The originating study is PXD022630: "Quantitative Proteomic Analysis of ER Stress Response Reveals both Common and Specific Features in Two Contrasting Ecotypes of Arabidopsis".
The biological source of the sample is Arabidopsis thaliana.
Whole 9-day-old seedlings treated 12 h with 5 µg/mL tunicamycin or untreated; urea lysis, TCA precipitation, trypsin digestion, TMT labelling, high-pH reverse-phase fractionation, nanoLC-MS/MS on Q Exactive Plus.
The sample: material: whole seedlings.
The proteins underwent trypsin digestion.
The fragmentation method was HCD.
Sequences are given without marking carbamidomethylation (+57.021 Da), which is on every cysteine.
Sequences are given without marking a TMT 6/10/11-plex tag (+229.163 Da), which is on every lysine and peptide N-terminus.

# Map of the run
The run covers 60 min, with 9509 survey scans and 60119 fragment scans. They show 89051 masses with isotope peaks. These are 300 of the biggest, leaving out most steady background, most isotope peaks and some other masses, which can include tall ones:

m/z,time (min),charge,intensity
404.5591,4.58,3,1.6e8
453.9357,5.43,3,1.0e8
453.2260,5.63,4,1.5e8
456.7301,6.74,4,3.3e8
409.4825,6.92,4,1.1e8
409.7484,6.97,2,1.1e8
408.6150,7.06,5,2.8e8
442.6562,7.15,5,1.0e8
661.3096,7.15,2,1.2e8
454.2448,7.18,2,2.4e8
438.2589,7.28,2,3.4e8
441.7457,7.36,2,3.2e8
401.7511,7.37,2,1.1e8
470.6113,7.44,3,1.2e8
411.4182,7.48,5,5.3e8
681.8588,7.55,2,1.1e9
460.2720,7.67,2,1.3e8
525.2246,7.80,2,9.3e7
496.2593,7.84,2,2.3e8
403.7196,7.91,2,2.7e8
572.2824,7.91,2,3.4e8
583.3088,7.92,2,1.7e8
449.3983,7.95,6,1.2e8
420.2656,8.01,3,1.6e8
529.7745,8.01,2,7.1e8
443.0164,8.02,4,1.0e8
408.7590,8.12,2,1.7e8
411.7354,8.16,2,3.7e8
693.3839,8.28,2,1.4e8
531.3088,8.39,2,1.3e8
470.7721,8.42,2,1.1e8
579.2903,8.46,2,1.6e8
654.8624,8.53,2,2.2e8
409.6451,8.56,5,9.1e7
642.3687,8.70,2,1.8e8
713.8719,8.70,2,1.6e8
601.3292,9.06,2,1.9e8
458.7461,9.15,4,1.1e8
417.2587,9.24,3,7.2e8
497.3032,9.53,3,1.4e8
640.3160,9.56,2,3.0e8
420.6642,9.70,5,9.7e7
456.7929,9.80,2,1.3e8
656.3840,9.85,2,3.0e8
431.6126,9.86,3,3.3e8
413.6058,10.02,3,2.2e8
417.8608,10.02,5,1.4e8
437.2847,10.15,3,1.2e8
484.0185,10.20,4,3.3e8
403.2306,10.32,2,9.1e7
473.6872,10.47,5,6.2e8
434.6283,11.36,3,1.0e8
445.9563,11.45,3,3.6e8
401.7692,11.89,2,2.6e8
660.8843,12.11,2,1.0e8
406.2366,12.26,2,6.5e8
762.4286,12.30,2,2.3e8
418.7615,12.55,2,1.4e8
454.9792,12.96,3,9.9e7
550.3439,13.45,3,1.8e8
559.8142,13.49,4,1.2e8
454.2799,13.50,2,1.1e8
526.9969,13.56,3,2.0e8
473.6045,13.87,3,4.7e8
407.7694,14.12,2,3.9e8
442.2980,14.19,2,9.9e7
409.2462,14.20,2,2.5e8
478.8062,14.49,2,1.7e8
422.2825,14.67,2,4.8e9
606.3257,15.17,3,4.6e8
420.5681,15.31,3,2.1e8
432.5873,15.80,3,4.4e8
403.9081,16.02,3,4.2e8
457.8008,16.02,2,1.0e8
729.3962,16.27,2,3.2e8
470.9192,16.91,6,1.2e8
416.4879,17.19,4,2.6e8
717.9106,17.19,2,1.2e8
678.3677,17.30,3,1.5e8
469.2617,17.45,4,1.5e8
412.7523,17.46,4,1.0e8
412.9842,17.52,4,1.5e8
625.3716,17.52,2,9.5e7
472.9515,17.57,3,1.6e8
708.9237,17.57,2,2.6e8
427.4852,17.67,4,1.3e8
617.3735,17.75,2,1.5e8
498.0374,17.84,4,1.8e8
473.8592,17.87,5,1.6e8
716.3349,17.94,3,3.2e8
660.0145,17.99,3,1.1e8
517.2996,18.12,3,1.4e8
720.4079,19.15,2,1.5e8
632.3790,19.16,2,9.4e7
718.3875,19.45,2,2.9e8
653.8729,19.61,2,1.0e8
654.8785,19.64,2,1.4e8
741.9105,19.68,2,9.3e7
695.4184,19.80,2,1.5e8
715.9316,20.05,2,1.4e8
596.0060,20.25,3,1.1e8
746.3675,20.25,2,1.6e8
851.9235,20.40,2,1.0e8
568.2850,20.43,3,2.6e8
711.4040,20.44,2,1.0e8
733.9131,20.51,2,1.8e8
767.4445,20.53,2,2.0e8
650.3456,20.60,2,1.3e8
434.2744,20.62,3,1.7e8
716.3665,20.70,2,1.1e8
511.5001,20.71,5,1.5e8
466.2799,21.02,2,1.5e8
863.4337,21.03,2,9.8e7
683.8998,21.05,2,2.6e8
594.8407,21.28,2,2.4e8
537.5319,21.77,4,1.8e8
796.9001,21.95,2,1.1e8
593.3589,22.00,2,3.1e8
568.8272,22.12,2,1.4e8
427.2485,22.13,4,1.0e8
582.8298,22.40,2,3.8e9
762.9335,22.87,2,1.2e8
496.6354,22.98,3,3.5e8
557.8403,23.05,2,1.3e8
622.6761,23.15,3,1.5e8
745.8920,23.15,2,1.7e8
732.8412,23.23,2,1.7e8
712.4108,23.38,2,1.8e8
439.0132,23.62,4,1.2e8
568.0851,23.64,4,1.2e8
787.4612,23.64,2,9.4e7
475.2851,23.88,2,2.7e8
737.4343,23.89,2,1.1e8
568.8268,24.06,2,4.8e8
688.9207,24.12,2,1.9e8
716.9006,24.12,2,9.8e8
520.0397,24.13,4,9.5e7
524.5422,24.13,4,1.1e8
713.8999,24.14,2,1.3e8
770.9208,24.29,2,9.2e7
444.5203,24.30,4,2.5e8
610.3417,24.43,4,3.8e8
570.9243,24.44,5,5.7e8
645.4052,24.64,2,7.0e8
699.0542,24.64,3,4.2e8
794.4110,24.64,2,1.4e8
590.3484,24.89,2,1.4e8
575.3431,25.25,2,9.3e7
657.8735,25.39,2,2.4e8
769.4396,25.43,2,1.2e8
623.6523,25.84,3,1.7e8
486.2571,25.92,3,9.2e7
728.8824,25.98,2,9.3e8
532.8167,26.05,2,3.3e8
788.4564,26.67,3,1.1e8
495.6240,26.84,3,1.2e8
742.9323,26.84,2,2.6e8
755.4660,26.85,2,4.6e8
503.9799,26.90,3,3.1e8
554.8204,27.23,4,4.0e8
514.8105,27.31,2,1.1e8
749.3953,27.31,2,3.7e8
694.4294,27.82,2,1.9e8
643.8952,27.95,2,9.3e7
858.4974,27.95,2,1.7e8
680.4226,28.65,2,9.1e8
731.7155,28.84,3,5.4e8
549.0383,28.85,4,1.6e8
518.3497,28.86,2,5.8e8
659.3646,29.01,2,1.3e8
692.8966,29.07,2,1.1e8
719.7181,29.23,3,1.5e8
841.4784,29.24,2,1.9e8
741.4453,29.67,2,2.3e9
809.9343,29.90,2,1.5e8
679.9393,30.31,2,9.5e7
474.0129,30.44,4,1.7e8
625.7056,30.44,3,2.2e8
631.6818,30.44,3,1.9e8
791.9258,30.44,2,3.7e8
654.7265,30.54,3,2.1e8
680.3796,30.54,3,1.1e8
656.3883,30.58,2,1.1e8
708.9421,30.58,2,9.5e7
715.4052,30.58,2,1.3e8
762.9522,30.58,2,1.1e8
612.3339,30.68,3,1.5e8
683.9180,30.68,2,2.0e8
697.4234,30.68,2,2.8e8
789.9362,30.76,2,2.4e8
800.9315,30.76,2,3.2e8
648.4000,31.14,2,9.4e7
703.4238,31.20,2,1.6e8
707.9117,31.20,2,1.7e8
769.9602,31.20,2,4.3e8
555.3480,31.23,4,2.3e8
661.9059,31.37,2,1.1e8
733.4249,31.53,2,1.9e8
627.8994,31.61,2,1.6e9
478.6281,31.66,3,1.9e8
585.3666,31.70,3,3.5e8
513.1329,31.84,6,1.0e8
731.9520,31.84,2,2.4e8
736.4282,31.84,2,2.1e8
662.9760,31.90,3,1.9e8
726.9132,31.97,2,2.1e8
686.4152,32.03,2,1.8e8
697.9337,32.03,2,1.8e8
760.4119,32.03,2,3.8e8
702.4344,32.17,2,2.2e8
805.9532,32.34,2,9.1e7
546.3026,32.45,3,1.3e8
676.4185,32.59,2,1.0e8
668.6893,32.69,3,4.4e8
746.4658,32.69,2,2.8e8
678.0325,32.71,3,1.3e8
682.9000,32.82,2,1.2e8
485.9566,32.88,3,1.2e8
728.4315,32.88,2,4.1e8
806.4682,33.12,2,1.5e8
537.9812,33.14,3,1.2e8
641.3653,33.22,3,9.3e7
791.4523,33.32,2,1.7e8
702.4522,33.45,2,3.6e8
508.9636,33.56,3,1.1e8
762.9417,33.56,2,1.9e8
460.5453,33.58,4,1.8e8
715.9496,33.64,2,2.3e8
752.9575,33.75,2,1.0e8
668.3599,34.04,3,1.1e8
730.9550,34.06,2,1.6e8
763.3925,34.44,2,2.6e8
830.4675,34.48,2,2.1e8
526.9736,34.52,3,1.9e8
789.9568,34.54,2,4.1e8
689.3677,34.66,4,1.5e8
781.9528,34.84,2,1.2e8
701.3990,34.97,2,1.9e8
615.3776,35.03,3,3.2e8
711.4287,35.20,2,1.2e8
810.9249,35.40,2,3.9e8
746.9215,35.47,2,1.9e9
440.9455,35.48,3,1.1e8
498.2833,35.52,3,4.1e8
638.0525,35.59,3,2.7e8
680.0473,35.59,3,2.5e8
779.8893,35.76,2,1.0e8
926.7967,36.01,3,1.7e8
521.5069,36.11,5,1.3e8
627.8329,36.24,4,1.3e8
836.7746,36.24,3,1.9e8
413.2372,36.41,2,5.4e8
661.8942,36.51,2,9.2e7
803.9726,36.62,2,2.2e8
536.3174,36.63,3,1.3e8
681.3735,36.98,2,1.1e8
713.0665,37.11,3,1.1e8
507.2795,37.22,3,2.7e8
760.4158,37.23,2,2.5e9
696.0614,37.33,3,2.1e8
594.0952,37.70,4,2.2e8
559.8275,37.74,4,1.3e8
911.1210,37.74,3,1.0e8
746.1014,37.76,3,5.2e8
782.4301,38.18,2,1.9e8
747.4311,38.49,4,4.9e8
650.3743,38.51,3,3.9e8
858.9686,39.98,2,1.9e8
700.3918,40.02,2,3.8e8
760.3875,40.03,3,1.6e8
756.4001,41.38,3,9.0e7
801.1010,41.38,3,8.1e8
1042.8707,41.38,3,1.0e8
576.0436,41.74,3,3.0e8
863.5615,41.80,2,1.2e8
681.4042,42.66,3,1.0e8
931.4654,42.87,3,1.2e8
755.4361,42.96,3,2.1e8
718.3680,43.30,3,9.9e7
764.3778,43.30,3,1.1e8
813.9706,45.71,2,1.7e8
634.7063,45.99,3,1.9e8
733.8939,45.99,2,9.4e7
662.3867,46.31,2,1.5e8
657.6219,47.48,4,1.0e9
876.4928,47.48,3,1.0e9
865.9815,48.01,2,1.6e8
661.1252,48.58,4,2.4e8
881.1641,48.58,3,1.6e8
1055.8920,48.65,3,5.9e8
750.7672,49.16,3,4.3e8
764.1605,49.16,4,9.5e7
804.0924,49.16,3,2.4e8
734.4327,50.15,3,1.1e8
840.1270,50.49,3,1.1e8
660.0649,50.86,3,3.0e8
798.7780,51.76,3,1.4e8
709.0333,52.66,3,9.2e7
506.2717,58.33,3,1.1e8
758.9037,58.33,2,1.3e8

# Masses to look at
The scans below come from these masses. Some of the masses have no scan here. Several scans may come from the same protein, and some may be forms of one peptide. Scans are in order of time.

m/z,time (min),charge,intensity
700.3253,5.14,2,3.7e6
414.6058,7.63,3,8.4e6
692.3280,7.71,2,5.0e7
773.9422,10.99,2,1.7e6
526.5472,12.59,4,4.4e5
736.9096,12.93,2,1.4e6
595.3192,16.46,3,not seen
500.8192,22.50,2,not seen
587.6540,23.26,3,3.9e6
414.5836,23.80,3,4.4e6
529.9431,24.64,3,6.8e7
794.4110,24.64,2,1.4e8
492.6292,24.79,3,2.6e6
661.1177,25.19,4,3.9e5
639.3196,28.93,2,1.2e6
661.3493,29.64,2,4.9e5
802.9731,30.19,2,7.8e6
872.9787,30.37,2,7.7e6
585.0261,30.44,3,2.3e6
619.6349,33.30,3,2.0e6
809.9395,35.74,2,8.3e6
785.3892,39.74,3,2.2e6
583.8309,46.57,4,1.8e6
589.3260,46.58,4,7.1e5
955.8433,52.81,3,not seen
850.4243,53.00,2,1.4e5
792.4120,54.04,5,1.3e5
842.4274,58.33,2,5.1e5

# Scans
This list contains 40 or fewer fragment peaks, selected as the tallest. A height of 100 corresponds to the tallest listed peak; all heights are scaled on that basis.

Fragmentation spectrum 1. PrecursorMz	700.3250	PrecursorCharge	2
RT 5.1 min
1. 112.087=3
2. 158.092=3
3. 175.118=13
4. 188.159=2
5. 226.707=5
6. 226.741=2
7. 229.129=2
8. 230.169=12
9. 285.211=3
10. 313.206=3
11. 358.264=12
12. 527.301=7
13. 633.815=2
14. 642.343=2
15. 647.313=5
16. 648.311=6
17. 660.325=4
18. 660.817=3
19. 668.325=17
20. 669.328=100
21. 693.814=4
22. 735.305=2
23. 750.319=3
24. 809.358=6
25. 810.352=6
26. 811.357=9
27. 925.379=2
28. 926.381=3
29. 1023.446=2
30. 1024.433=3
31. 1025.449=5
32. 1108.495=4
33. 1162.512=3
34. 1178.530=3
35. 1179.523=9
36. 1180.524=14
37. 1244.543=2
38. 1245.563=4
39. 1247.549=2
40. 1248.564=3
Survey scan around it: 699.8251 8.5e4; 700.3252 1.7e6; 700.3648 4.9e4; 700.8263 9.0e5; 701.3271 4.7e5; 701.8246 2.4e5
Possible identities:
1. M[Oxidation]VDNCSTTAR (confidence 90%)
What each peak is: y1 +R = 175.118, y7 = 809.358, y9 +VD = 1023.446, y1-NH3 = 158.092, y2-NH3 = 229.129, b3-CH4SO = 527.301, precursor-CH4SO++ = 668.325, immonium R-NH3 = 112.087, intact tag = 230.169, y7 isotope = 810.352, y9 isotope = 1024.433

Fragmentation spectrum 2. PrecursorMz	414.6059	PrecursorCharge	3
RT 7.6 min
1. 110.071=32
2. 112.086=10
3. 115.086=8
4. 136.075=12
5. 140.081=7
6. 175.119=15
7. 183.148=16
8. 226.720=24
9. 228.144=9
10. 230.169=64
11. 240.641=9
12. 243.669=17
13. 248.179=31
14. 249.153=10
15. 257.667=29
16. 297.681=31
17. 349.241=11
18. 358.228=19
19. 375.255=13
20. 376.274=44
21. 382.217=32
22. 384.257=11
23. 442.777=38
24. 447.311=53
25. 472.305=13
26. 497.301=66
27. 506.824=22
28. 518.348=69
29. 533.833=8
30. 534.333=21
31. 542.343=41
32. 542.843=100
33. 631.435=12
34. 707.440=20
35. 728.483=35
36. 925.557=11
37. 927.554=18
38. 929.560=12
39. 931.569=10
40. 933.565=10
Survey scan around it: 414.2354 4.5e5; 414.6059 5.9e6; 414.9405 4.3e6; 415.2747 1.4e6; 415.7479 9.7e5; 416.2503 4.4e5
Possible identities:
1. QRPLAAK (confidence 99%)
What each peak is: y1 +K = 376.274, y2 +A = 447.311, y3 +A = 518.348, y4 +L = 631.435, y5 +P = 728.483, b1 +Q = 358.228, b2++ +R = 257.667, b2-NH3 = 497.301, b2-NH3++ = 249.153, b3-NH3++ = 297.681, b4-NH3 = 707.440, immonium R-NH3 = 112.086, intact tag = 230.169

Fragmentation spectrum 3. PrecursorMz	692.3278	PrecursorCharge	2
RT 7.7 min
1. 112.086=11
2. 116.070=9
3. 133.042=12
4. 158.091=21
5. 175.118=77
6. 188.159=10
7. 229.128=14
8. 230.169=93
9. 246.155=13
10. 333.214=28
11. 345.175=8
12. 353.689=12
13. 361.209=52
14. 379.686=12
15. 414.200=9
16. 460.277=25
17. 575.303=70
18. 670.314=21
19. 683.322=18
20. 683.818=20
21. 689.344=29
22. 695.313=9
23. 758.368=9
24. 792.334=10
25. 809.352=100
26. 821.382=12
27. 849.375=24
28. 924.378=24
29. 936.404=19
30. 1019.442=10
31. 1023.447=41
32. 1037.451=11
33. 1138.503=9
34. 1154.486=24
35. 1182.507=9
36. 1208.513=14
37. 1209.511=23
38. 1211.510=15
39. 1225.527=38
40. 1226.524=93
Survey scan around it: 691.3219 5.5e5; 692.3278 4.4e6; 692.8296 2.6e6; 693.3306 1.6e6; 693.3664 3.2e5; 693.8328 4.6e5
Relative to scan 1, this peptide measures about 15.99 Da lighter. Recurring here: that scan's y1, y7 and y9.
Possible identities:
1. MVDNCSTTAR (confidence 99%)
What each peak is: y1 +R = 175.118, y2 +A = 246.155, y6 = 695.313, y7 +N = 809.352, y8 +D = 924.378, y9 +V = 1023.447, b1 +M = 361.209, b2 +V = 460.277, b3 +D = 575.303, b4 +N = 689.344, b5 +C = 849.375, b6 +S = 936.404, b7 +T = 1037.451, b8 +T = 1138.503, y1-NH3 = 158.091, y2-NH3 = 229.128, y7-NH3 = 792.334, b7-H2O = 1019.442, a1 = 333.214, a5 = 821.382, precursor-H2O++ = 683.322, precursor-NH3++ = 683.818, immonium R-NH3 = 112.086, immonium C(cam) = 133.042, intact tag = 230.169

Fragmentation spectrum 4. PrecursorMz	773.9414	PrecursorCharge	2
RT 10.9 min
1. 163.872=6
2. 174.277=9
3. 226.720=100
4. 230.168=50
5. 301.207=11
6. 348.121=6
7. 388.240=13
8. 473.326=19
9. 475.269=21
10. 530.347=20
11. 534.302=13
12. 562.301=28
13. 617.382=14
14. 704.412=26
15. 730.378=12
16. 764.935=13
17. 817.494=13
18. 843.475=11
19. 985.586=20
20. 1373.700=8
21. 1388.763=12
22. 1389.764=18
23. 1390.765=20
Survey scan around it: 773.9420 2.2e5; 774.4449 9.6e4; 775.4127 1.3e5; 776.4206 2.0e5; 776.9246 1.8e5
Possible identities:
1. ASSSPALSSGPK (confidence 99%)
What each peak is: y2 +PK = 473.326, y3 +G = 530.347, y4 +S = 617.382, y5 +S = 704.412, y6 +L = 817.494, y8 +PA = 985.586, b1 +A = 301.207, b2 +S = 388.240, b3 +S = 475.269, b4 +S = 562.301, b7 +PAL = 843.475, a4 = 534.302, precursor-H2O++ = 764.935, intact tag = 230.168

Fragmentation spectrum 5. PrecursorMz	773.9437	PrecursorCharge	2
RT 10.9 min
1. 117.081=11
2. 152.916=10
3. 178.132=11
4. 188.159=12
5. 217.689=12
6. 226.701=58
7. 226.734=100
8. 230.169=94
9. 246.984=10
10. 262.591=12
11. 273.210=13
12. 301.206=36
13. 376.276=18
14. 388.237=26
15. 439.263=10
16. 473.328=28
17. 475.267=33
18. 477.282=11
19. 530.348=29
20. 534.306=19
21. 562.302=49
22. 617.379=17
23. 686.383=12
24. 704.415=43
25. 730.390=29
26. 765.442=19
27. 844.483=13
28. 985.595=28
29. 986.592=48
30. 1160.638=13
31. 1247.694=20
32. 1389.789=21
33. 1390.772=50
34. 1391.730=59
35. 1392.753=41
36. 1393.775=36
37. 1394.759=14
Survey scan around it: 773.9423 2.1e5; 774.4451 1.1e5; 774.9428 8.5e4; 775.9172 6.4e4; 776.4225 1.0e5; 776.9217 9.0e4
The same precursor as scan 4 and at about the same time. Recurring here: scan 4's b2, b3, b4, y2, y3, y4, y5 and y8.
Possible identities:
1. ASSSPALSSGPK (confidence 99%)
What each peak is: y1 +K = 376.276, y2 +P = 473.328, y3 +G = 530.348, y4 +S = 617.379, y5 +S = 704.415, y8 +PAL = 985.595, b1 +A = 301.206, b2 +S = 388.237, b3 +S = 475.267, b4 +S = 562.302, b6 +PA = 730.390, a1 = 273.210, a4 = 534.306, intact tag = 230.169

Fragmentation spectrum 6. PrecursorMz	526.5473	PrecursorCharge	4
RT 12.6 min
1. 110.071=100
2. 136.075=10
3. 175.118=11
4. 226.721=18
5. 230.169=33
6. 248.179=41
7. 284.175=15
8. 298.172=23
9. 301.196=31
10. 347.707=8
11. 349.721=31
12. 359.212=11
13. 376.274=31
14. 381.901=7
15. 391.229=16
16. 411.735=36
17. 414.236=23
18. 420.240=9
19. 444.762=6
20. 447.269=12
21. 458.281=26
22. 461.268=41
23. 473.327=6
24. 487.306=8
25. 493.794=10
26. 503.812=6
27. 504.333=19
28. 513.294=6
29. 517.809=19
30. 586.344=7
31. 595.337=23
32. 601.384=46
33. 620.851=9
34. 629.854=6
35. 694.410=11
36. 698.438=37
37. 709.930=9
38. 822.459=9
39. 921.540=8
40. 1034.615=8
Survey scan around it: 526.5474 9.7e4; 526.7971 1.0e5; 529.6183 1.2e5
Possible identities:
1. EVHVQVLHSM[Oxidation]PPQK (confidence 99%)
What each peak is: y1 +K = 376.274, y2 +Q = 504.333, y3 +P = 601.384, y3++ = 301.196, y4 +P = 698.438, y4++ = 349.721, b1 +E = 359.212, b2 +V = 458.281, b3 +H = 595.337, b3++ = 298.172, b4 +V = 694.410, b4++ = 347.707, b5 +Q = 822.459, b5++ = 411.735, b6 +V = 921.540, b6++ = 461.268, b7 +L = 1034.615, b7++ = 517.809, b8++ +H = 586.344, b8+++ = 391.229, b9++ +S = 629.854, b9+++ = 420.240, y2-NH3 = 487.306, b9-H2O++ = 620.851, immonium H = 110.071, intact tag = 230.169

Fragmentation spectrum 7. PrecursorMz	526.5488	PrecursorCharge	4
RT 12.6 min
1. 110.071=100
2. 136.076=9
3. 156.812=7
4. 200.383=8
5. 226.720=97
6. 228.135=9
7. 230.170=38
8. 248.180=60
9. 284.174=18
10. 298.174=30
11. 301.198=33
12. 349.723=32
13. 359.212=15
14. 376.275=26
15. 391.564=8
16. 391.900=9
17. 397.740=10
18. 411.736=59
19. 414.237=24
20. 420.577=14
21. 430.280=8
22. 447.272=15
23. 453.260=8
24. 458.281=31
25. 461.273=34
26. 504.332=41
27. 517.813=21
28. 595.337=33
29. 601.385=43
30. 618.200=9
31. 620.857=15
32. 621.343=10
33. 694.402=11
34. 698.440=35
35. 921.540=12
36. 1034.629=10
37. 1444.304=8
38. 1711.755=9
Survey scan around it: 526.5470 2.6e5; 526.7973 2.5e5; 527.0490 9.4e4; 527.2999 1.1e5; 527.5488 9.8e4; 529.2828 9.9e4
The same precursor as scan 6 and at about the same time. The peaks in common include scan 6's b7, b7++, y1, y2, y3, y3++, y4 and y4++.
Possible identities:
1. EVHVQVLHSM[Oxidation]PPQK (confidence 99%)
What each peak is: y1 +K = 376.275, y2 +Q = 504.332, y3 +P = 601.385, y3++ = 301.198, y4 +P = 698.440, y4++ = 349.723, b1 +E = 359.212, b2 +V = 458.281, b3 +H = 595.337, b3++ = 298.174, b4 +V = 694.402, b5++ +Q = 411.736, b6 +V = 921.540, b6++ = 461.273, b7 +L = 1034.629, b7++ = 517.813, b9-H2O++ = 620.857, b9-NH3++ = 621.343, a2 = 430.280, int VQ = 228.135, immonium H = 110.071, intact tag = 230.170

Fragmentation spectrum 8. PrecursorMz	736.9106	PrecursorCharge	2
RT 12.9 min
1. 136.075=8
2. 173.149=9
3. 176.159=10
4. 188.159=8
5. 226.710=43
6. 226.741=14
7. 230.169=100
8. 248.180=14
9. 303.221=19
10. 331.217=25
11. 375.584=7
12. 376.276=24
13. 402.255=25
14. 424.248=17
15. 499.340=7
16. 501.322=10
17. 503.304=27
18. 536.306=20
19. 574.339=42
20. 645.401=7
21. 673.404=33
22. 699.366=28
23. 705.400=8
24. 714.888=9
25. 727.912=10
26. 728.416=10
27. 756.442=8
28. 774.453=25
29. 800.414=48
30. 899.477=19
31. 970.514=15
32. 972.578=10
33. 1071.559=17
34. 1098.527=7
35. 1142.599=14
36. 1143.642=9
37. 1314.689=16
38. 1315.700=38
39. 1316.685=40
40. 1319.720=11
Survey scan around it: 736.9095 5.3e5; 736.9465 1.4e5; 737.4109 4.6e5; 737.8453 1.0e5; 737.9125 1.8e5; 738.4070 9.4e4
Possible identities:
1. TATAVTYCK (confidence 99%)
What each peak is: y1 +K = 376.276, y2 +C = 536.306, y3 +Y = 699.366, y4 +T = 800.414, y5 +V = 899.477, y6 +A = 970.514, y7 +T = 1071.559, y8 +A = 1142.599, b1 +T = 331.217, b2 +A = 402.255, b3 +T = 503.304, b4 +A = 574.339, b5 +V = 673.404, b6 +T = 774.453, b6-H2O = 756.442, a1 = 303.221, a5 = 645.401, precursor-H2O++ = 727.912, immonium Y = 136.075, intact tag = 230.169, precursor-H2O++ isotope = 728.416

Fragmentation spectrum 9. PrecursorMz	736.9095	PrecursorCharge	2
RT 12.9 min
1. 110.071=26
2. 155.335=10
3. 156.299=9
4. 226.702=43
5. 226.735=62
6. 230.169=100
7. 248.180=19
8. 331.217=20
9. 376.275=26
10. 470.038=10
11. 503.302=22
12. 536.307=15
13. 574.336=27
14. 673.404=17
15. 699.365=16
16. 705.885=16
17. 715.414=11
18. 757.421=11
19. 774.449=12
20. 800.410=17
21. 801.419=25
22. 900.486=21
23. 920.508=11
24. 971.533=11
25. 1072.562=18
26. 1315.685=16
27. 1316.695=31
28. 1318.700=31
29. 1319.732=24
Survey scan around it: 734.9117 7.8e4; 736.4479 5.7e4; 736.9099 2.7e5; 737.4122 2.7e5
Same precursor as scan 8 and at about the same time. The peaks in common include scan 8's b3, b4, b5, b6, y1, y2, y3 and y4.
Possible identities:
1. TATAVTYCK (confidence 99%)
What each peak is: y1 +K = 376.275, y2 +C = 536.307, y3 +Y = 699.365, y4 +T = 800.410, b1 +T = 331.217, b3 +AT = 503.302, b4 +A = 574.336, b5 +V = 673.404, b6 +T = 774.449, intact tag = 230.169

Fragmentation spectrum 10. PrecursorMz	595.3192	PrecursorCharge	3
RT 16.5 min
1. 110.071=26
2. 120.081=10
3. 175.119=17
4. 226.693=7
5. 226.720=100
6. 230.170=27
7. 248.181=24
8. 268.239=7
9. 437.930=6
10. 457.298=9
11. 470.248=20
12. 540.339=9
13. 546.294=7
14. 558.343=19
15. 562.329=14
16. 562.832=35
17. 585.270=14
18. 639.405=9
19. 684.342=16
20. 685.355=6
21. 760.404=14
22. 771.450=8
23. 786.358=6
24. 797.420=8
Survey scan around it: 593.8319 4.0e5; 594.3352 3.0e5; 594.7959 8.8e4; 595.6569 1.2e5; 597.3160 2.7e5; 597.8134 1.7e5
Possible identities:
1. NLTVNSELVDGHTR (confidence 99%)
What each peak is: y1 +R = 175.119, y4 +GHT = 470.248, y5 +D = 585.270, y6 +V = 684.342, y7 +L = 797.420, b2 +NL = 457.298, b3 +T = 558.343, b5 +VN = 771.450, b3-H2O = 540.339, b4-H2O = 639.405, immonium H = 110.071, intact tag = 230.170, y6 isotope = 685.355

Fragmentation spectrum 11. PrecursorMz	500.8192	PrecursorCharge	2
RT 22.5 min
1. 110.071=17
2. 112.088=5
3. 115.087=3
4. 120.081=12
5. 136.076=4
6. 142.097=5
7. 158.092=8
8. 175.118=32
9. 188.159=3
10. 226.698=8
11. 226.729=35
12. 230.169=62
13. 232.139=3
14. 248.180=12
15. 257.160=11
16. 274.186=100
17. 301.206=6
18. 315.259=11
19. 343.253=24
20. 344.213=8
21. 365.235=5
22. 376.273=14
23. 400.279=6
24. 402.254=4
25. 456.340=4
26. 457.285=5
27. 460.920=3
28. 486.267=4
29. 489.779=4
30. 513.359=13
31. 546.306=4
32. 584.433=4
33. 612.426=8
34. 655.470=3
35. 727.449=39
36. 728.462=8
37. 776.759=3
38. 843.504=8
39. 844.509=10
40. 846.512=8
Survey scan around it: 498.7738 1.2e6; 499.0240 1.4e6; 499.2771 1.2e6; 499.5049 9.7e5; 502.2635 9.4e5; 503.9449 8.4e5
Possible identities:
1. LIGVDVR (confidence 99%)
What each peak is: y1 +R = 175.118, y2 +V = 274.186, b1 +L = 343.253, b2 +I = 456.340, b3 +G = 513.359, b4 +V = 612.426, b5 +D = 727.449, y1-NH3 = 158.092, y2-NH3 = 257.160, a1 = 315.259, a4 = 584.433, immonium R-NH3 = 112.088, intact tag = 230.169, b5 isotope = 728.462

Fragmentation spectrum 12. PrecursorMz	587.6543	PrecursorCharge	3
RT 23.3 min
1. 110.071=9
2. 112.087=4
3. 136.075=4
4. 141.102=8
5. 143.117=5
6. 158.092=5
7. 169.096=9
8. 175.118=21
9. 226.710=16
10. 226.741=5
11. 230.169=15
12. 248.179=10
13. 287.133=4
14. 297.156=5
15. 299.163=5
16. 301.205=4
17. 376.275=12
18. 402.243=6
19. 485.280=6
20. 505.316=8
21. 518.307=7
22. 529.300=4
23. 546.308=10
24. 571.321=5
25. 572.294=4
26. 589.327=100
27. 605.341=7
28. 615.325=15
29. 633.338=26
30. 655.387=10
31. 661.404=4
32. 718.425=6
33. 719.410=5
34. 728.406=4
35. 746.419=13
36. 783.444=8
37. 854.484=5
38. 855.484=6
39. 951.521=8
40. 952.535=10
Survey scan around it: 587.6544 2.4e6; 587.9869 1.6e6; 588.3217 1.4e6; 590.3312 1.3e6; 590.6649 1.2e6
Possible identities:
1. ASGTSLPAQGLM[Oxidation]GLGR (confidence 90%)
What each peak is: y1 +R = 175.118, y4 +GLG = 402.243, b1 +A = 301.205, b4 +SGT = 546.308, b5 +S = 633.338, b6 +L = 746.419, y1-NH3 = 158.092, y5-CH4SO = 485.280, y7-CH4SO = 655.387, y8-CH4SO = 783.444, y9-CH4SO = 854.484, y10-CH4SO = 951.521, b5-H2O = 615.325, b6-H2O = 728.406, a4 = 518.307, a5 = 605.341, a6 = 718.425, int PAQ = 297.156, immonium R-NH3 = 112.087, intact tag = 230.169

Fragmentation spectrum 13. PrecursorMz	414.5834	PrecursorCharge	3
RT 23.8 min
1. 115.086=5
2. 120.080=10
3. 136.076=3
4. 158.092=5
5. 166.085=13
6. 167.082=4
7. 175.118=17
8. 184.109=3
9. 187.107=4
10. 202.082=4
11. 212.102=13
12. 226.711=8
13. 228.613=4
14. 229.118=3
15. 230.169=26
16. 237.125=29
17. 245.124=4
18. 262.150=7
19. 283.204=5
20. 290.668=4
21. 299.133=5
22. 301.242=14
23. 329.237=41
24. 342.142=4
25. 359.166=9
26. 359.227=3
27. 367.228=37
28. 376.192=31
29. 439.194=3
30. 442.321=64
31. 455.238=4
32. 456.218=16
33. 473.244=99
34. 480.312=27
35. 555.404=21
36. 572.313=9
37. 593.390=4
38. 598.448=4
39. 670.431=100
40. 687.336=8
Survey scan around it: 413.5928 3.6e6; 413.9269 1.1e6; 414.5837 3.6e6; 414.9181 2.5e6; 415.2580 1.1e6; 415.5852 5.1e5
Possible identities:
1. VLIDVPNSR (confidence 99%)
What each peak is: y1 +R = 175.118, y2 +S = 262.150, y3 +N = 376.192, y4 +P = 473.244, y4++ = 237.125, y5 +V = 572.313, y6 +D = 687.336, b1 +V = 329.237, b2 +L = 442.321, b3 +I = 555.404, b4 +D = 670.431, y1-NH3 = 158.092, y2-NH3 = 245.124, y3-NH3 = 359.166, y4-H2O = 455.238, y4-NH3 = 456.218, y4-NH3++ = 228.613, a1 = 301.242, int PN-CO = 184.109, int NS = 202.082, int PN = 212.102, int ID = 229.118, int PNS = 299.133, intact tag = 230.169

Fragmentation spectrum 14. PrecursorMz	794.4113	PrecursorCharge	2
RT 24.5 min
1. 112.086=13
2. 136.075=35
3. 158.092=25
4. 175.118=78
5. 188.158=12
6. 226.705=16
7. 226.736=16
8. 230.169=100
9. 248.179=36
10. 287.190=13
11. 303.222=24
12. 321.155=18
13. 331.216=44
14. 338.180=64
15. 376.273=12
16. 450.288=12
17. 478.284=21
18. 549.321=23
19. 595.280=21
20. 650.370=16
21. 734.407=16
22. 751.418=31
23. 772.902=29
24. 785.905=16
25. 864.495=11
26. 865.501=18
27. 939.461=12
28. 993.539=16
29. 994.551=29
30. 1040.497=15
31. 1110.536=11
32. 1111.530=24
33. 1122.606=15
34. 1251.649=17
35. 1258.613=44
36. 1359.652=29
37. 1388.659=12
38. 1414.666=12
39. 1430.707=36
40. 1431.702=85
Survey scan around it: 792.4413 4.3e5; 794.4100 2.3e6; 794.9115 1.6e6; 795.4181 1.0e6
Possible identities:
1. TFATTLEQEYR (confidence 99%)
What each peak is: y1 +R = 175.118, y2 +Y = 338.180, y4 +QE = 595.280, y9 = 1110.536, b1 +T = 331.216, b2 +F = 478.284, b3 +A = 549.321, b4 +T = 650.370, b5 +T = 751.418, b6 +L = 864.495, b7 +E = 993.539, y1-NH3 = 158.092, y2-NH3 = 321.155, a1 = 303.222, a2 = 450.288, precursor-NH3++ = 785.905, immonium R-NH3 = 112.086, immonium Y = 136.075, intact tag = 230.169

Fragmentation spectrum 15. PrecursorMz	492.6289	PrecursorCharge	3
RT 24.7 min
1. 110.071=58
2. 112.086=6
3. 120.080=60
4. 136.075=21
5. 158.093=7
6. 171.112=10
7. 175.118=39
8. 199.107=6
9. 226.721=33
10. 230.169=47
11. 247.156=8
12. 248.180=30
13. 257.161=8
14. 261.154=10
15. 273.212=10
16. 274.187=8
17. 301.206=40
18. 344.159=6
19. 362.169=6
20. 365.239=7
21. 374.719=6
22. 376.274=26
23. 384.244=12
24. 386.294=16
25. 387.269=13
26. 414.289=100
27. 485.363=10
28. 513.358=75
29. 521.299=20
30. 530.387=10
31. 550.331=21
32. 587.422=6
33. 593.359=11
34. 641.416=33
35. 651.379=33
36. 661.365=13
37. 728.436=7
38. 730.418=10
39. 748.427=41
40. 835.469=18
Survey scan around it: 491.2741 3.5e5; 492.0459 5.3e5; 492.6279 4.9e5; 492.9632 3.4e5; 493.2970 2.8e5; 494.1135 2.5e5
Possible identities:
1. AIVQSPTYIVR (confidence 99%)
What each peak is: y1 +R = 175.118, y2 +V = 274.187, y3 +I = 387.269, y4 +Y = 550.331, y5 +T = 651.379, y6 +P = 748.427, y6++ = 374.719, y7 +S = 835.469, b1 +A = 301.206, b2 +I = 414.289, b3 +V = 513.358, b4 +Q = 641.416, y1-NH3 = 158.093, y2-NH3 = 257.161, y6-H2O = 730.418, a1 = 273.212, a2 = 386.294, a3 = 485.363, int PT-CO = 171.112, int PT = 199.107, int PTY-H2O = 344.159, int PTY = 362.169, immonium R-NH3 = 112.086, immonium Y = 136.075, intact tag = 230.169

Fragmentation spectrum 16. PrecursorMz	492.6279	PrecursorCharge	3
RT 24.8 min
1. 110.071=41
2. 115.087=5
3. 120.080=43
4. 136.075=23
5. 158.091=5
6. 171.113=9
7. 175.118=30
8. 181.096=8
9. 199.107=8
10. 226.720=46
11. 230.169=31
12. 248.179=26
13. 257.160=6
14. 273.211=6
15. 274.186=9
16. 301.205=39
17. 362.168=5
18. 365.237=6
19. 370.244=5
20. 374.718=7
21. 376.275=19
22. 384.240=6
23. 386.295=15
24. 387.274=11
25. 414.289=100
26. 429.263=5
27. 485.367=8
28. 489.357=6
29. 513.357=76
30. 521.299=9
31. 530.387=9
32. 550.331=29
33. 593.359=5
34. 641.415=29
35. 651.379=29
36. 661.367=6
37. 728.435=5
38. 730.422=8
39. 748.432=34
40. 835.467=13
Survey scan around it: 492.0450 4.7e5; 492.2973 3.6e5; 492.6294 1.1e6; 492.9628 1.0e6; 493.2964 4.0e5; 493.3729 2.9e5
The same precursor as scan 15 and at about the same time. Recurring here: scan 15's y1, y2, y3, y4, y5, y6, y6++ and y7.
Possible identities:
1. AIVQSPTYIVR (confidence 99%)
What each peak is: y1 +R = 175.118, y2 +V = 274.186, y3 +I = 387.274, y4 +Y = 550.331, y5 +T = 651.379, y6 +P = 748.432, y6++ = 374.718, y7 +S = 835.467, b1 +A = 301.205, b2 +I = 414.289, b3 +V = 513.357, b4 +Q = 641.415, y1-NH3 = 158.091, y2-NH3 = 257.160, y3-NH3 = 370.244, y6-H2O = 730.422, a1 = 273.211, a2 = 386.295, a3 = 485.367, int PT-CO = 171.113, int PT-H2O = 181.096, int PT = 199.107, int PTY = 362.168, immonium Y = 136.075, intact tag = 230.169

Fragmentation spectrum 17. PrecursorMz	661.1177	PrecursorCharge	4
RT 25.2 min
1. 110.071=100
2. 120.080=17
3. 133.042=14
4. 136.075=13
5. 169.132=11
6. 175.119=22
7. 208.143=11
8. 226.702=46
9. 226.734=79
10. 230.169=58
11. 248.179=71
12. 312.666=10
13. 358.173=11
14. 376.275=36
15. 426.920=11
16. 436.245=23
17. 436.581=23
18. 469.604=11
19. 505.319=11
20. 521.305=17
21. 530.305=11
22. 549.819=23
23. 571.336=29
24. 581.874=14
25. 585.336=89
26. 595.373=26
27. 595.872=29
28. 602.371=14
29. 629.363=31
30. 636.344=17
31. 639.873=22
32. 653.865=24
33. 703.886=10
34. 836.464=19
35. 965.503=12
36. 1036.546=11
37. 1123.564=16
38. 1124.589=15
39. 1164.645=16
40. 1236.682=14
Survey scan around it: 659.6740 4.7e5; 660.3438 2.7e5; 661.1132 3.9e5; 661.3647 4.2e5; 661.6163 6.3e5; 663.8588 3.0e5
Possible identities:
1. KQPNDGAHVLSAESLANLYR (confidence 90%)
What each peak is: y1 +R = 175.119, y5 = 636.344, y7 +SL = 836.464, y8 +E = 965.503, y9 +A = 1036.546, y10 +S = 1123.564, b5++ = 521.305, b6++ +G = 549.819, b7++ +A = 585.336, b8++ +H = 653.865, b8+++ = 436.245, immonium H = 110.071, immonium Y = 136.075, intact tag = 230.169, b8+++ isotope = 436.581

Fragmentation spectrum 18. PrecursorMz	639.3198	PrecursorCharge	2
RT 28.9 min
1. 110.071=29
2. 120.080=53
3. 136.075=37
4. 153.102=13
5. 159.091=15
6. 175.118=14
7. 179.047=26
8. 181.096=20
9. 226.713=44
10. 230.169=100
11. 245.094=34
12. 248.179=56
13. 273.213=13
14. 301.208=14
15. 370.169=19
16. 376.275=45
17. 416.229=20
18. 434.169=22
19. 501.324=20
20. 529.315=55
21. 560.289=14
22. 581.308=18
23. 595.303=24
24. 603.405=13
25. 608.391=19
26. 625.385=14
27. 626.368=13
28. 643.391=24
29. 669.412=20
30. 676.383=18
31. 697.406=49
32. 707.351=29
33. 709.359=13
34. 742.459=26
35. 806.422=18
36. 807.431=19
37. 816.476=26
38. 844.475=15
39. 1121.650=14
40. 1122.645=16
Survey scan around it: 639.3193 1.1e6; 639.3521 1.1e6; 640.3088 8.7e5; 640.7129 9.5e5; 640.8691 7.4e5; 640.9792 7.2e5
Possible identities:
1. EGLPAFPM[Oxidation]GN (confidence 99%)
What each peak is: y4 = 434.169, b2 +EG = 416.229, b3 +L = 529.315, b4 +P = 626.368, b5 +A = 697.406, b6 +F = 844.475, y4-CH4SO = 370.169, a3 = 501.324, a5 = 669.412, a6 = 816.476, immonium F = 120.080, intact tag = 230.169

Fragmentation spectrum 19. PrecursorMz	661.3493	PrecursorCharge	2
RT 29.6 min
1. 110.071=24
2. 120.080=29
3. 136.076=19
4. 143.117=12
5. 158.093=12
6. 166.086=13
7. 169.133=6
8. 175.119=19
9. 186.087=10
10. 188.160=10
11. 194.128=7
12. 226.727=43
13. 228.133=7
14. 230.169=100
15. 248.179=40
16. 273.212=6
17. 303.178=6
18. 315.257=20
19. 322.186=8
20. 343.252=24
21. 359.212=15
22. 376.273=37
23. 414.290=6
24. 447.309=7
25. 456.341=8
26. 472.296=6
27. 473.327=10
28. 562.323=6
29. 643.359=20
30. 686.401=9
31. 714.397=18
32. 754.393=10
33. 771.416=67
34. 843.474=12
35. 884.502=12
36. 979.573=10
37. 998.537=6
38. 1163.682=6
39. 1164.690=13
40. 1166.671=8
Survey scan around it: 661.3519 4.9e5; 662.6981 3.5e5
Possible identities:
1. EINGAGINASF (confidence 99%)
What each peak is: y1 +F = 166.086, b1 +E = 359.212, b2 +I = 472.296, b4 +NG = 643.359, b5 +A = 714.397, b6 +G = 771.416, b7 +I = 884.502, b8 +N = 998.537, b6-NH3 = 754.393, a5 = 686.401, int GAG = 186.087, immonium F = 120.080, intact tag = 230.169

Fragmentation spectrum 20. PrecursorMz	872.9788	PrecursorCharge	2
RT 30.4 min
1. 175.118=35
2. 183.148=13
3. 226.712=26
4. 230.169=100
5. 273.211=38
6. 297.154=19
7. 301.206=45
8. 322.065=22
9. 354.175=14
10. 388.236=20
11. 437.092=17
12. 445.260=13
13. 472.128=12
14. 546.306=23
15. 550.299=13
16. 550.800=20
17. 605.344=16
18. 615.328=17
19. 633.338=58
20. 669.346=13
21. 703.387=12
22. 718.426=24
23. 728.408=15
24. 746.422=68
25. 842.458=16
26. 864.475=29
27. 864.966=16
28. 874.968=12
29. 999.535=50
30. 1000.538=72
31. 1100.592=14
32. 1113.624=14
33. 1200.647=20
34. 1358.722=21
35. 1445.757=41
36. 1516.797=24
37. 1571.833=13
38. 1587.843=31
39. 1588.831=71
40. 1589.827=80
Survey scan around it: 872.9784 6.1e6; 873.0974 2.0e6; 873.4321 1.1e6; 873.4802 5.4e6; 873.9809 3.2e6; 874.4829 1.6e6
Compared with scan 12, the neutral mass is about 16.00 Da lighter. Shared peaks include that scan's b1, b4, b5, b6 and y1.
Possible identities:
1. ASGTSLPAQGLMGLGR (confidence 99%)
What each peak is: y1 +R = 175.118, y7 = 703.387, y10 +PAQ = 999.535, b1 +A = 301.206, b2 +S = 388.236, b3 +G = 445.260, b4 +T = 546.306, b5 +S = 633.338, b6 +L = 746.422, b5-H2O = 615.328, b6-H2O = 728.408, a1 = 273.211, a5 = 605.344, a6 = 718.426, int PAQ = 297.154, int PAQG = 354.175, intact tag = 230.169

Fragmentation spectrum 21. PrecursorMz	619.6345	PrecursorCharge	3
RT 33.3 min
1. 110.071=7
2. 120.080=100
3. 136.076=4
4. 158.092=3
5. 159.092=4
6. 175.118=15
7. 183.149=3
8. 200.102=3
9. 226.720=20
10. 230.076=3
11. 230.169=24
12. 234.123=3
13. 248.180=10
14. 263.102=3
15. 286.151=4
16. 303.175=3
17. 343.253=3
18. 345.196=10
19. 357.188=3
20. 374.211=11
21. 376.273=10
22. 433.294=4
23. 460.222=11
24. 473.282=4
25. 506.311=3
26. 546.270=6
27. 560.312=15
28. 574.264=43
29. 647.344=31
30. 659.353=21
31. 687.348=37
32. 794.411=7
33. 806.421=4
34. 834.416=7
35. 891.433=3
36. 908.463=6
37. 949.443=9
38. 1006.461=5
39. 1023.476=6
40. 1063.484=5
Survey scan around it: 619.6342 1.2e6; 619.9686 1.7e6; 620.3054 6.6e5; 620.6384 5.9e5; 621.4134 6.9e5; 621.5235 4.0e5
Possible identities:
1. N[Deamidated]DNLFDNFSSVAQR (confidence 99%)
What each peak is: y1 +R = 175.118, y2 +Q = 303.175, y3 +A = 374.211, y4 +V = 473.282, y5 +S = 560.312, y6 +S = 647.344, y7 +F = 794.411, y9 +DN = 1023.476, b1 +N[Deamidated] = 345.196, b2 +D = 460.222, b3 +N = 574.264, b4 +L = 687.348, b5 +F = 834.416, b6 +D = 949.443, b7 +N = 1063.484, y1-NH3 = 158.092, y2-NH3 = 286.151, y3-NH3 = 357.188, y8-NH3 = 891.433, y9-NH3 = 1006.461, a3 = 546.270, a4 = 659.353, a5 = 806.421, int AQ = 200.102, int DN = 230.076, int FD = 263.102, immonium F = 120.080, intact tag = 230.169

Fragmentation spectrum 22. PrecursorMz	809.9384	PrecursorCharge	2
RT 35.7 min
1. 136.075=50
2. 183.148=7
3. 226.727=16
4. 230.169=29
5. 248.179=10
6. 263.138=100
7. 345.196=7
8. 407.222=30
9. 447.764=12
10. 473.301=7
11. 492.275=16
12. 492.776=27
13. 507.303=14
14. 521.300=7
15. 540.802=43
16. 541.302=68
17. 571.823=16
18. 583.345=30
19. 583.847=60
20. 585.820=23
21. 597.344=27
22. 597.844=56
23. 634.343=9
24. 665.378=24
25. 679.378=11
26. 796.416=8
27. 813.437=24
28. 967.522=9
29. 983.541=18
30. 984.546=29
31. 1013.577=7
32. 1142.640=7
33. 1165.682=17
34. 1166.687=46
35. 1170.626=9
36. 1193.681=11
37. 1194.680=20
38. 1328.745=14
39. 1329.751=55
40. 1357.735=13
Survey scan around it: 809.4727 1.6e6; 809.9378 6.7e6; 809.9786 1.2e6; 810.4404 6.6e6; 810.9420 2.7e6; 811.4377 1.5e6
Possible identities:
1. SRPAGDLGPLYPF (confidence 99%)
What each peak is: y2 +PF = 263.138, b2 +SR = 473.301, b6 = 813.437, b6++ = 407.222, b8 +LG = 983.541, b8++ = 492.275, b9++ +P = 540.802, b10 +L = 1193.681, b10++ = 597.344, b6-NH3 = 796.416, a10 = 1165.682, immonium Y = 136.075, intact tag = 230.169

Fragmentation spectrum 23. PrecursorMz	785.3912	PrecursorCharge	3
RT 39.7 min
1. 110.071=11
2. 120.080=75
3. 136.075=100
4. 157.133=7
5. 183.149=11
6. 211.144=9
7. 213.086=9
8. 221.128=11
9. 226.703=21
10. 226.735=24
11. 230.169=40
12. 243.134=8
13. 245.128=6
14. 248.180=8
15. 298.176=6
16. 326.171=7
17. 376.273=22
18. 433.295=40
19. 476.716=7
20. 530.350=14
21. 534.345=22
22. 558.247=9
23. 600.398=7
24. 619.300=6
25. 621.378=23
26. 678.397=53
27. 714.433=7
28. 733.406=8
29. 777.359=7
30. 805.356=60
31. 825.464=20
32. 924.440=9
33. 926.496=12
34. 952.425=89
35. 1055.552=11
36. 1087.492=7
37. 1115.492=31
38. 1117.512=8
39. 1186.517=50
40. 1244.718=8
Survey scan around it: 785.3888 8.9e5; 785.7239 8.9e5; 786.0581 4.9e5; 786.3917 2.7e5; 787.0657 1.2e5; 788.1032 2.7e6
Possible identities:
1. MEEGEFYAIETFGSTGK (confidence 99%)
What each peak is: y1 +K = 376.273, y2 +G = 433.295, y3 +T = 534.345, y4 +S = 621.378, y5 +G = 678.397, y6 +F = 825.464, y7 +T = 926.496, y8 +E = 1055.552, b3 +MEE = 619.300, b5 +GE = 805.356, b6 +F = 952.425, b7 +Y = 1115.492, b8 +A = 1186.517, y15-NH3++ = 924.440, a5 = 777.359, a7 = 1087.492, int IE = 243.134, immonium F = 120.080, immonium Y = 136.075, intact tag = 230.169

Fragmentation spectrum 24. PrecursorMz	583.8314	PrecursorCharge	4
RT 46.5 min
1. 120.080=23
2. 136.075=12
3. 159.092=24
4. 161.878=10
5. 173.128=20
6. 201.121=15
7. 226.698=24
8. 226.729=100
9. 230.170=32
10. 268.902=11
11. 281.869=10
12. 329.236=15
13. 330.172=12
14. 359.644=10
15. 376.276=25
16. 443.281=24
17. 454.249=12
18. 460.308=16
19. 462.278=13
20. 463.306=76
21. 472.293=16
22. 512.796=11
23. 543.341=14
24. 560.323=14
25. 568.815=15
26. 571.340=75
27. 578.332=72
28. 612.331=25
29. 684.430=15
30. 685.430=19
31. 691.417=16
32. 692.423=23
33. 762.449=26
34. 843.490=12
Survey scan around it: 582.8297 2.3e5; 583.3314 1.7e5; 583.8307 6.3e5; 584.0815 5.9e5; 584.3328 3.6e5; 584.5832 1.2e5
Possible identities:
1. VNQIGTVTESIQAALDSK (confidence 99%)
What each peak is: y1 +K = 376.276, y2 +S = 463.306, y3 +D = 578.332, y4 +L = 691.417, y5 +A = 762.449, b1 +V = 329.236, b2 +N = 443.281, b3 +Q = 571.340, b4 +I = 684.430, y3-H2O = 560.323, a3 = 543.341, int TV-CO = 173.128, int TV = 201.121, intact tag = 230.170

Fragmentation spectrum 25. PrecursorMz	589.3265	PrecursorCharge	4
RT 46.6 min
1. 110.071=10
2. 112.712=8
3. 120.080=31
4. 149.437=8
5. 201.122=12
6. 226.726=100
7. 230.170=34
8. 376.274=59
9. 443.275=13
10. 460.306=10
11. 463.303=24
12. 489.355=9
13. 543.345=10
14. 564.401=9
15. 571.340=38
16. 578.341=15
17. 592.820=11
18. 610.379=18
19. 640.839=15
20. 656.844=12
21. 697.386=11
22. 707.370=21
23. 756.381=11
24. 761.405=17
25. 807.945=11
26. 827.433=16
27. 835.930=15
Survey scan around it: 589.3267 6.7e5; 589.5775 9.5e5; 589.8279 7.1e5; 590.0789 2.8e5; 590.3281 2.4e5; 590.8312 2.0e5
Possible identities:
1. VNQIGTVTESIQAALDSK with a sodium ion in place of a proton (+21.982 Da) (unlocalised) (confidence 40%)
2. anything else (confidence 60%)
What each peak is: y1 +K = 376.274, y2 +S = 463.303, y3 +D = 578.341, y10++ = 656.844, y11++ +T = 707.370, y14++ +GTV = 835.930, b2 +VN = 443.275, b3 +Q = 571.340, y14-NH3++ = 827.433, a3 = 543.345, int TV = 201.122, intact tag = 230.170

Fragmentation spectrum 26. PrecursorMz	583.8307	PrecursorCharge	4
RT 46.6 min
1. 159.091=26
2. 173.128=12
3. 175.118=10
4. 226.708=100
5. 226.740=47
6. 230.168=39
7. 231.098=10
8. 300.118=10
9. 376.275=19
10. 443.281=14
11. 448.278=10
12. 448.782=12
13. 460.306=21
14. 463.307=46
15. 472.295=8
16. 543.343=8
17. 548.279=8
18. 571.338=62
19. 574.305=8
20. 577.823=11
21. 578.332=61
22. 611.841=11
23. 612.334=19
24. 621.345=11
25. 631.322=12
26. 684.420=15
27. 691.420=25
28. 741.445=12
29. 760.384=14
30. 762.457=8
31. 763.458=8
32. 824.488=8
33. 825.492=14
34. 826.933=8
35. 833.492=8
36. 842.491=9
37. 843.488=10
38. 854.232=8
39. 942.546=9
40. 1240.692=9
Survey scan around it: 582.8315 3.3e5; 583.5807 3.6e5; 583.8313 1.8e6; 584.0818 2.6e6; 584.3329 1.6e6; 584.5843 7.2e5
The same precursor as scan 24 and at about the same time. Shared peaks include scan 24's b2, b3, b4, y1, y2, y3, y4 and y5.
Possible identities:
1. VNQIGTVTESIQAALDSK (confidence 99%)
What each peak is: y1 +K = 376.275, y2 +S = 463.307, y3 +D = 578.332, y4 +L = 691.420, y5 +A = 762.457, y6 +A = 833.492, b2 +VN = 443.281, b3 +Q = 571.338, b4 +I = 684.420, b5 +G = 741.445, b6 +T = 842.491, b6-H2O = 824.488, a3 = 543.343, int TE = 231.098, intact tag = 230.168

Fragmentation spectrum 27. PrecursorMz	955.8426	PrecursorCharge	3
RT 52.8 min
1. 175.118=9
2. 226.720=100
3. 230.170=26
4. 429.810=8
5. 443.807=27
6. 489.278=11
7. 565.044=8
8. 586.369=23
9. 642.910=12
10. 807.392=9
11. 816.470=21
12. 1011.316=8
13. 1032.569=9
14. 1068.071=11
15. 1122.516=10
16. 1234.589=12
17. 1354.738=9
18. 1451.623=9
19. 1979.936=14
Possible identities:
1. SIVKPGMLMTDICETLENTVR (confidence 90%)
What each peak is: y1 +R = 175.118, y4 +NTV = 489.278, y17 = 1979.936, b4++ = 443.807, b7++ +PGM = 586.369, b8++ +L = 642.910, b11++ +MTD = 816.470, b15++ = 1068.071, intact tag = 230.170

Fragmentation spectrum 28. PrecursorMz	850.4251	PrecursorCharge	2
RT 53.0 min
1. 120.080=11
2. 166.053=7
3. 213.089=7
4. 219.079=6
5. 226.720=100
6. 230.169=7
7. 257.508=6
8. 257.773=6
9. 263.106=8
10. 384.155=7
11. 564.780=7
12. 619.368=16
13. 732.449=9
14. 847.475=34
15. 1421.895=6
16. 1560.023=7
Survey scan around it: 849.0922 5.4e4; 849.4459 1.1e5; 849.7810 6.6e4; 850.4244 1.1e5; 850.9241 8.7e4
Possible identities:
1. LFEIDPDGTVM[Oxidation]AF (confidence 90%)
What each peak is: y3 +M[Oxidation]AF = 384.155, b3 +LFE = 619.368, b4 +I = 732.449, b5 +D = 847.475, immonium F = 120.080, intact tag = 230.169

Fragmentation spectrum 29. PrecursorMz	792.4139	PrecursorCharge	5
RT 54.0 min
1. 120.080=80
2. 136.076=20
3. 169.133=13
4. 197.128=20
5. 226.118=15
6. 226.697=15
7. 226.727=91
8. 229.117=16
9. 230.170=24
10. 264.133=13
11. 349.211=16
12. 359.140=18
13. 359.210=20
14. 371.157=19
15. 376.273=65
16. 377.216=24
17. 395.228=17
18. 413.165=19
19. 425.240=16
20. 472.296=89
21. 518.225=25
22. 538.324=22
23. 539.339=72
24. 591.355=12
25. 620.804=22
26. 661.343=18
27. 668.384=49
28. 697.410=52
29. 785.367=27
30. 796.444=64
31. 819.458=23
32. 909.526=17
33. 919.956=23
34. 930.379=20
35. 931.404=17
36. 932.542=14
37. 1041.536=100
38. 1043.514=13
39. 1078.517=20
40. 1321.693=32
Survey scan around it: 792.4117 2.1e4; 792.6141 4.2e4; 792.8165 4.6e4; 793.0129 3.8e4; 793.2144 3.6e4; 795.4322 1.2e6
Possible identities:
1. ELPQQTDPPSIPVVELFPSGEFPEGEIQEYK (confidence 90%)
What each peak is: y1 +K = 376.273, y2 +Y = 539.339, y3 +E = 668.384, y4 +Q = 796.444, y5 +I = 909.526, y9 = 1321.693, y9++ = 661.343, y14++ = 919.956, b1 +E = 359.210, b2 +L = 472.296, b4 +PQ = 697.410, b7 +QTD = 1041.536, int PV-CO = 169.133, int PV = 197.128, int PQ = 226.118, int VE = 229.117, int PSGE = 371.157, int PPSI = 395.228, int PEGE = 413.165, int PVVE = 425.240, int PSGEF = 518.225, int PVVEL = 538.324, int PPSIPV = 591.355, immonium F = 120.080, immonium Y = 136.076, intact tag = 230.170

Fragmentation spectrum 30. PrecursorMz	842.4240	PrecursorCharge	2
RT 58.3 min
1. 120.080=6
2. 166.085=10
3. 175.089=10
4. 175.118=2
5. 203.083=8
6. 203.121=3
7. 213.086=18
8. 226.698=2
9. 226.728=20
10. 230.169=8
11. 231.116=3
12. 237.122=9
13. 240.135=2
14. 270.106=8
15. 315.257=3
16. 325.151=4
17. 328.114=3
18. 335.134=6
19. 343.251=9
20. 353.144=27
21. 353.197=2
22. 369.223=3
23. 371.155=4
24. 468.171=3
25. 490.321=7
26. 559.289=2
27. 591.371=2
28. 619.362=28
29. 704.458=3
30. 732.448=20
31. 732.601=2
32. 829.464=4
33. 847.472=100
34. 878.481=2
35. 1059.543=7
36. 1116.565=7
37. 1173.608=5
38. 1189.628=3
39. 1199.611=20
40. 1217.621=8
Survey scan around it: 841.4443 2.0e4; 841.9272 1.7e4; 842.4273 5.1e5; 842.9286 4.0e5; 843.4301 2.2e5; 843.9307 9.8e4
Against scan 28, this peptide measures about 16.00 Da lighter. Shared peaks include scan 28's b3, b4 and b5.
Possible identities:
1. LFEIDPDGTVMAF (confidence 99%)
What each peak is: y1 +F = 166.085, y2 +A = 237.122, b1 +L = 343.251, b2 +F = 490.321, b3 +E = 619.362, b4 +I = 732.448, b5 +D = 847.472, b7 +PD = 1059.543, b8 +G = 1116.565, b9 +T = 1217.621, b5-H2O = 829.464, b9-H2O = 1199.611, a1 = 315.257, a3 = 591.371, a4 = 704.458, a9 = 1189.628, int MA-CO = 175.089, int MA = 203.083, int VM-CO = 203.121, int DP = 213.086, int VM = 231.116, int PDG = 270.106, int DPD = 328.114, int PDGT = 371.155, immonium F = 120.080, intact tag = 230.169

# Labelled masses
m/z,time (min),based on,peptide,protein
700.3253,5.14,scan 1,M[Oxidation]VDNCSTTAR,At3g58610
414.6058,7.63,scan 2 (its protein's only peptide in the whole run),QRPLAAK,SYP32 (rests on one peptide)
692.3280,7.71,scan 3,MVDNCSTTAR,At3g58610
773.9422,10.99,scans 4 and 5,ASSSPALSSGPK,FAB2
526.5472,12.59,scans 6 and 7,EVHVQVLHSM[Oxidation]PPQK,FAB2
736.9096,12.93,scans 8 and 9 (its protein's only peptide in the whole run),TATAVTYCK,RPS16B (rests on one peptide)
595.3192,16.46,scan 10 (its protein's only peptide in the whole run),NLTVNSELVDGHTR,CIP4 (A0A178URD3) (rests on one peptide)
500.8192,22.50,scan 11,LIGVDVR,phosphopyruvate hydratase (A0A178WLX2)
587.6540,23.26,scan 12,ASGTSLPAQGLM[Oxidation]GLGR,Peptidase A1 domain-containing protein (A0A384KZH7)
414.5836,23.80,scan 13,VLIDVPNSR,Peptidase A1 domain-containing protein (A0A384KZH7)
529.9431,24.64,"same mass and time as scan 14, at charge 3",TFATTLEQEYR,At3g58610
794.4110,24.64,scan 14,TFATTLEQEYR,At3g58610
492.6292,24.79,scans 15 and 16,AIVQSPTYIVR,Peptidase A1 domain-containing protein (A0A384KZH7)
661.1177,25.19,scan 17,KQPNDGAHVLSAESLANLYR,phosphopyruvate hydratase (A0A178WLX2)
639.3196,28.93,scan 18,EGLPAFPM[Oxidation]GN,At3g58610
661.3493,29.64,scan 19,EINGAGINASF,At3g58610
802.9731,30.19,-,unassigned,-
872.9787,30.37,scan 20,ASGTSLPAQGLMGLGR,Peptidase A1 domain-containing protein (A0A384KZH7)
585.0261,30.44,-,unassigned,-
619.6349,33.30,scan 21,N[Deamidated]DNLFDNFSSVAQR,FAB2
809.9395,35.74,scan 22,SRPAGDLGPLYPF,At3g58610
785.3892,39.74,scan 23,MEEGEFYAIETFGSTGK,MAP2B
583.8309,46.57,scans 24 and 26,VNQIGTVTESIQAALDSK,phosphopyruvate hydratase (A0A178WLX2)
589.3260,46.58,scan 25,VNQIGTVTESIQAALDSK with a sodium ion in place of a proton (+21.982 Da); the site is not settled (only a guess),"phosphopyruvate hydratase (A0A178WLX2), if the peptide is right"
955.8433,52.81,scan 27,SIVKPGMLMTDICETLENTVR,MAP2B
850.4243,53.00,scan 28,LFEIDPDGTVM[Oxidation]AF,FAB2
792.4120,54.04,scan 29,ELPQQTDPPSIPVVELFPSGEFPEGEIQEYK,MAP2B
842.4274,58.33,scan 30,LFEIDPDGTVMAF,FAB2

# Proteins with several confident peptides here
- Scans 1, 3, 14, 18, 19 and 22: 5 peptides of Ketol-acid reductoisomerase, chloroplastic (At3g58610, Q05758). These scans cover residues 261-271, 297-307, 420-429, 445-457 and 507-516 of its 591 residues.
- Scans 4, 5, 6, 7, 21, 28 and 30: 4 peptides of Stearoyl-[acyl-carrier-protein] 9-desaturase 7, chloroplastic (FAB2, O22832). These scans cover residues 36-47, 61-74, 281-293 and 313-326 of its 401 residues.
- Scans 11, 17, 24 and 26: 3 peptides of phosphopyruvate hydratase (AXX17_At1g68380, A0A178WLX2). These scans cover residues 124-130, 309-328 and 391-408 of its 477 residues. Scan 25 may belong here too.
- Scans 12, 13, 15, 16 and 20: 3 peptides of Peptidase A1 domain-containing protein (At3g54400, A0A384KZH7). These scans cover residues 81-91, 198-213 and 408-416 of its 425 residues.
- Scans 23, 27 and 29: 3 peptides of Methionine aminopeptidase 2B (MAP2B, Q56Y85). These scans cover residues 74-104, 146-166 and 316-332 of its 439 residues.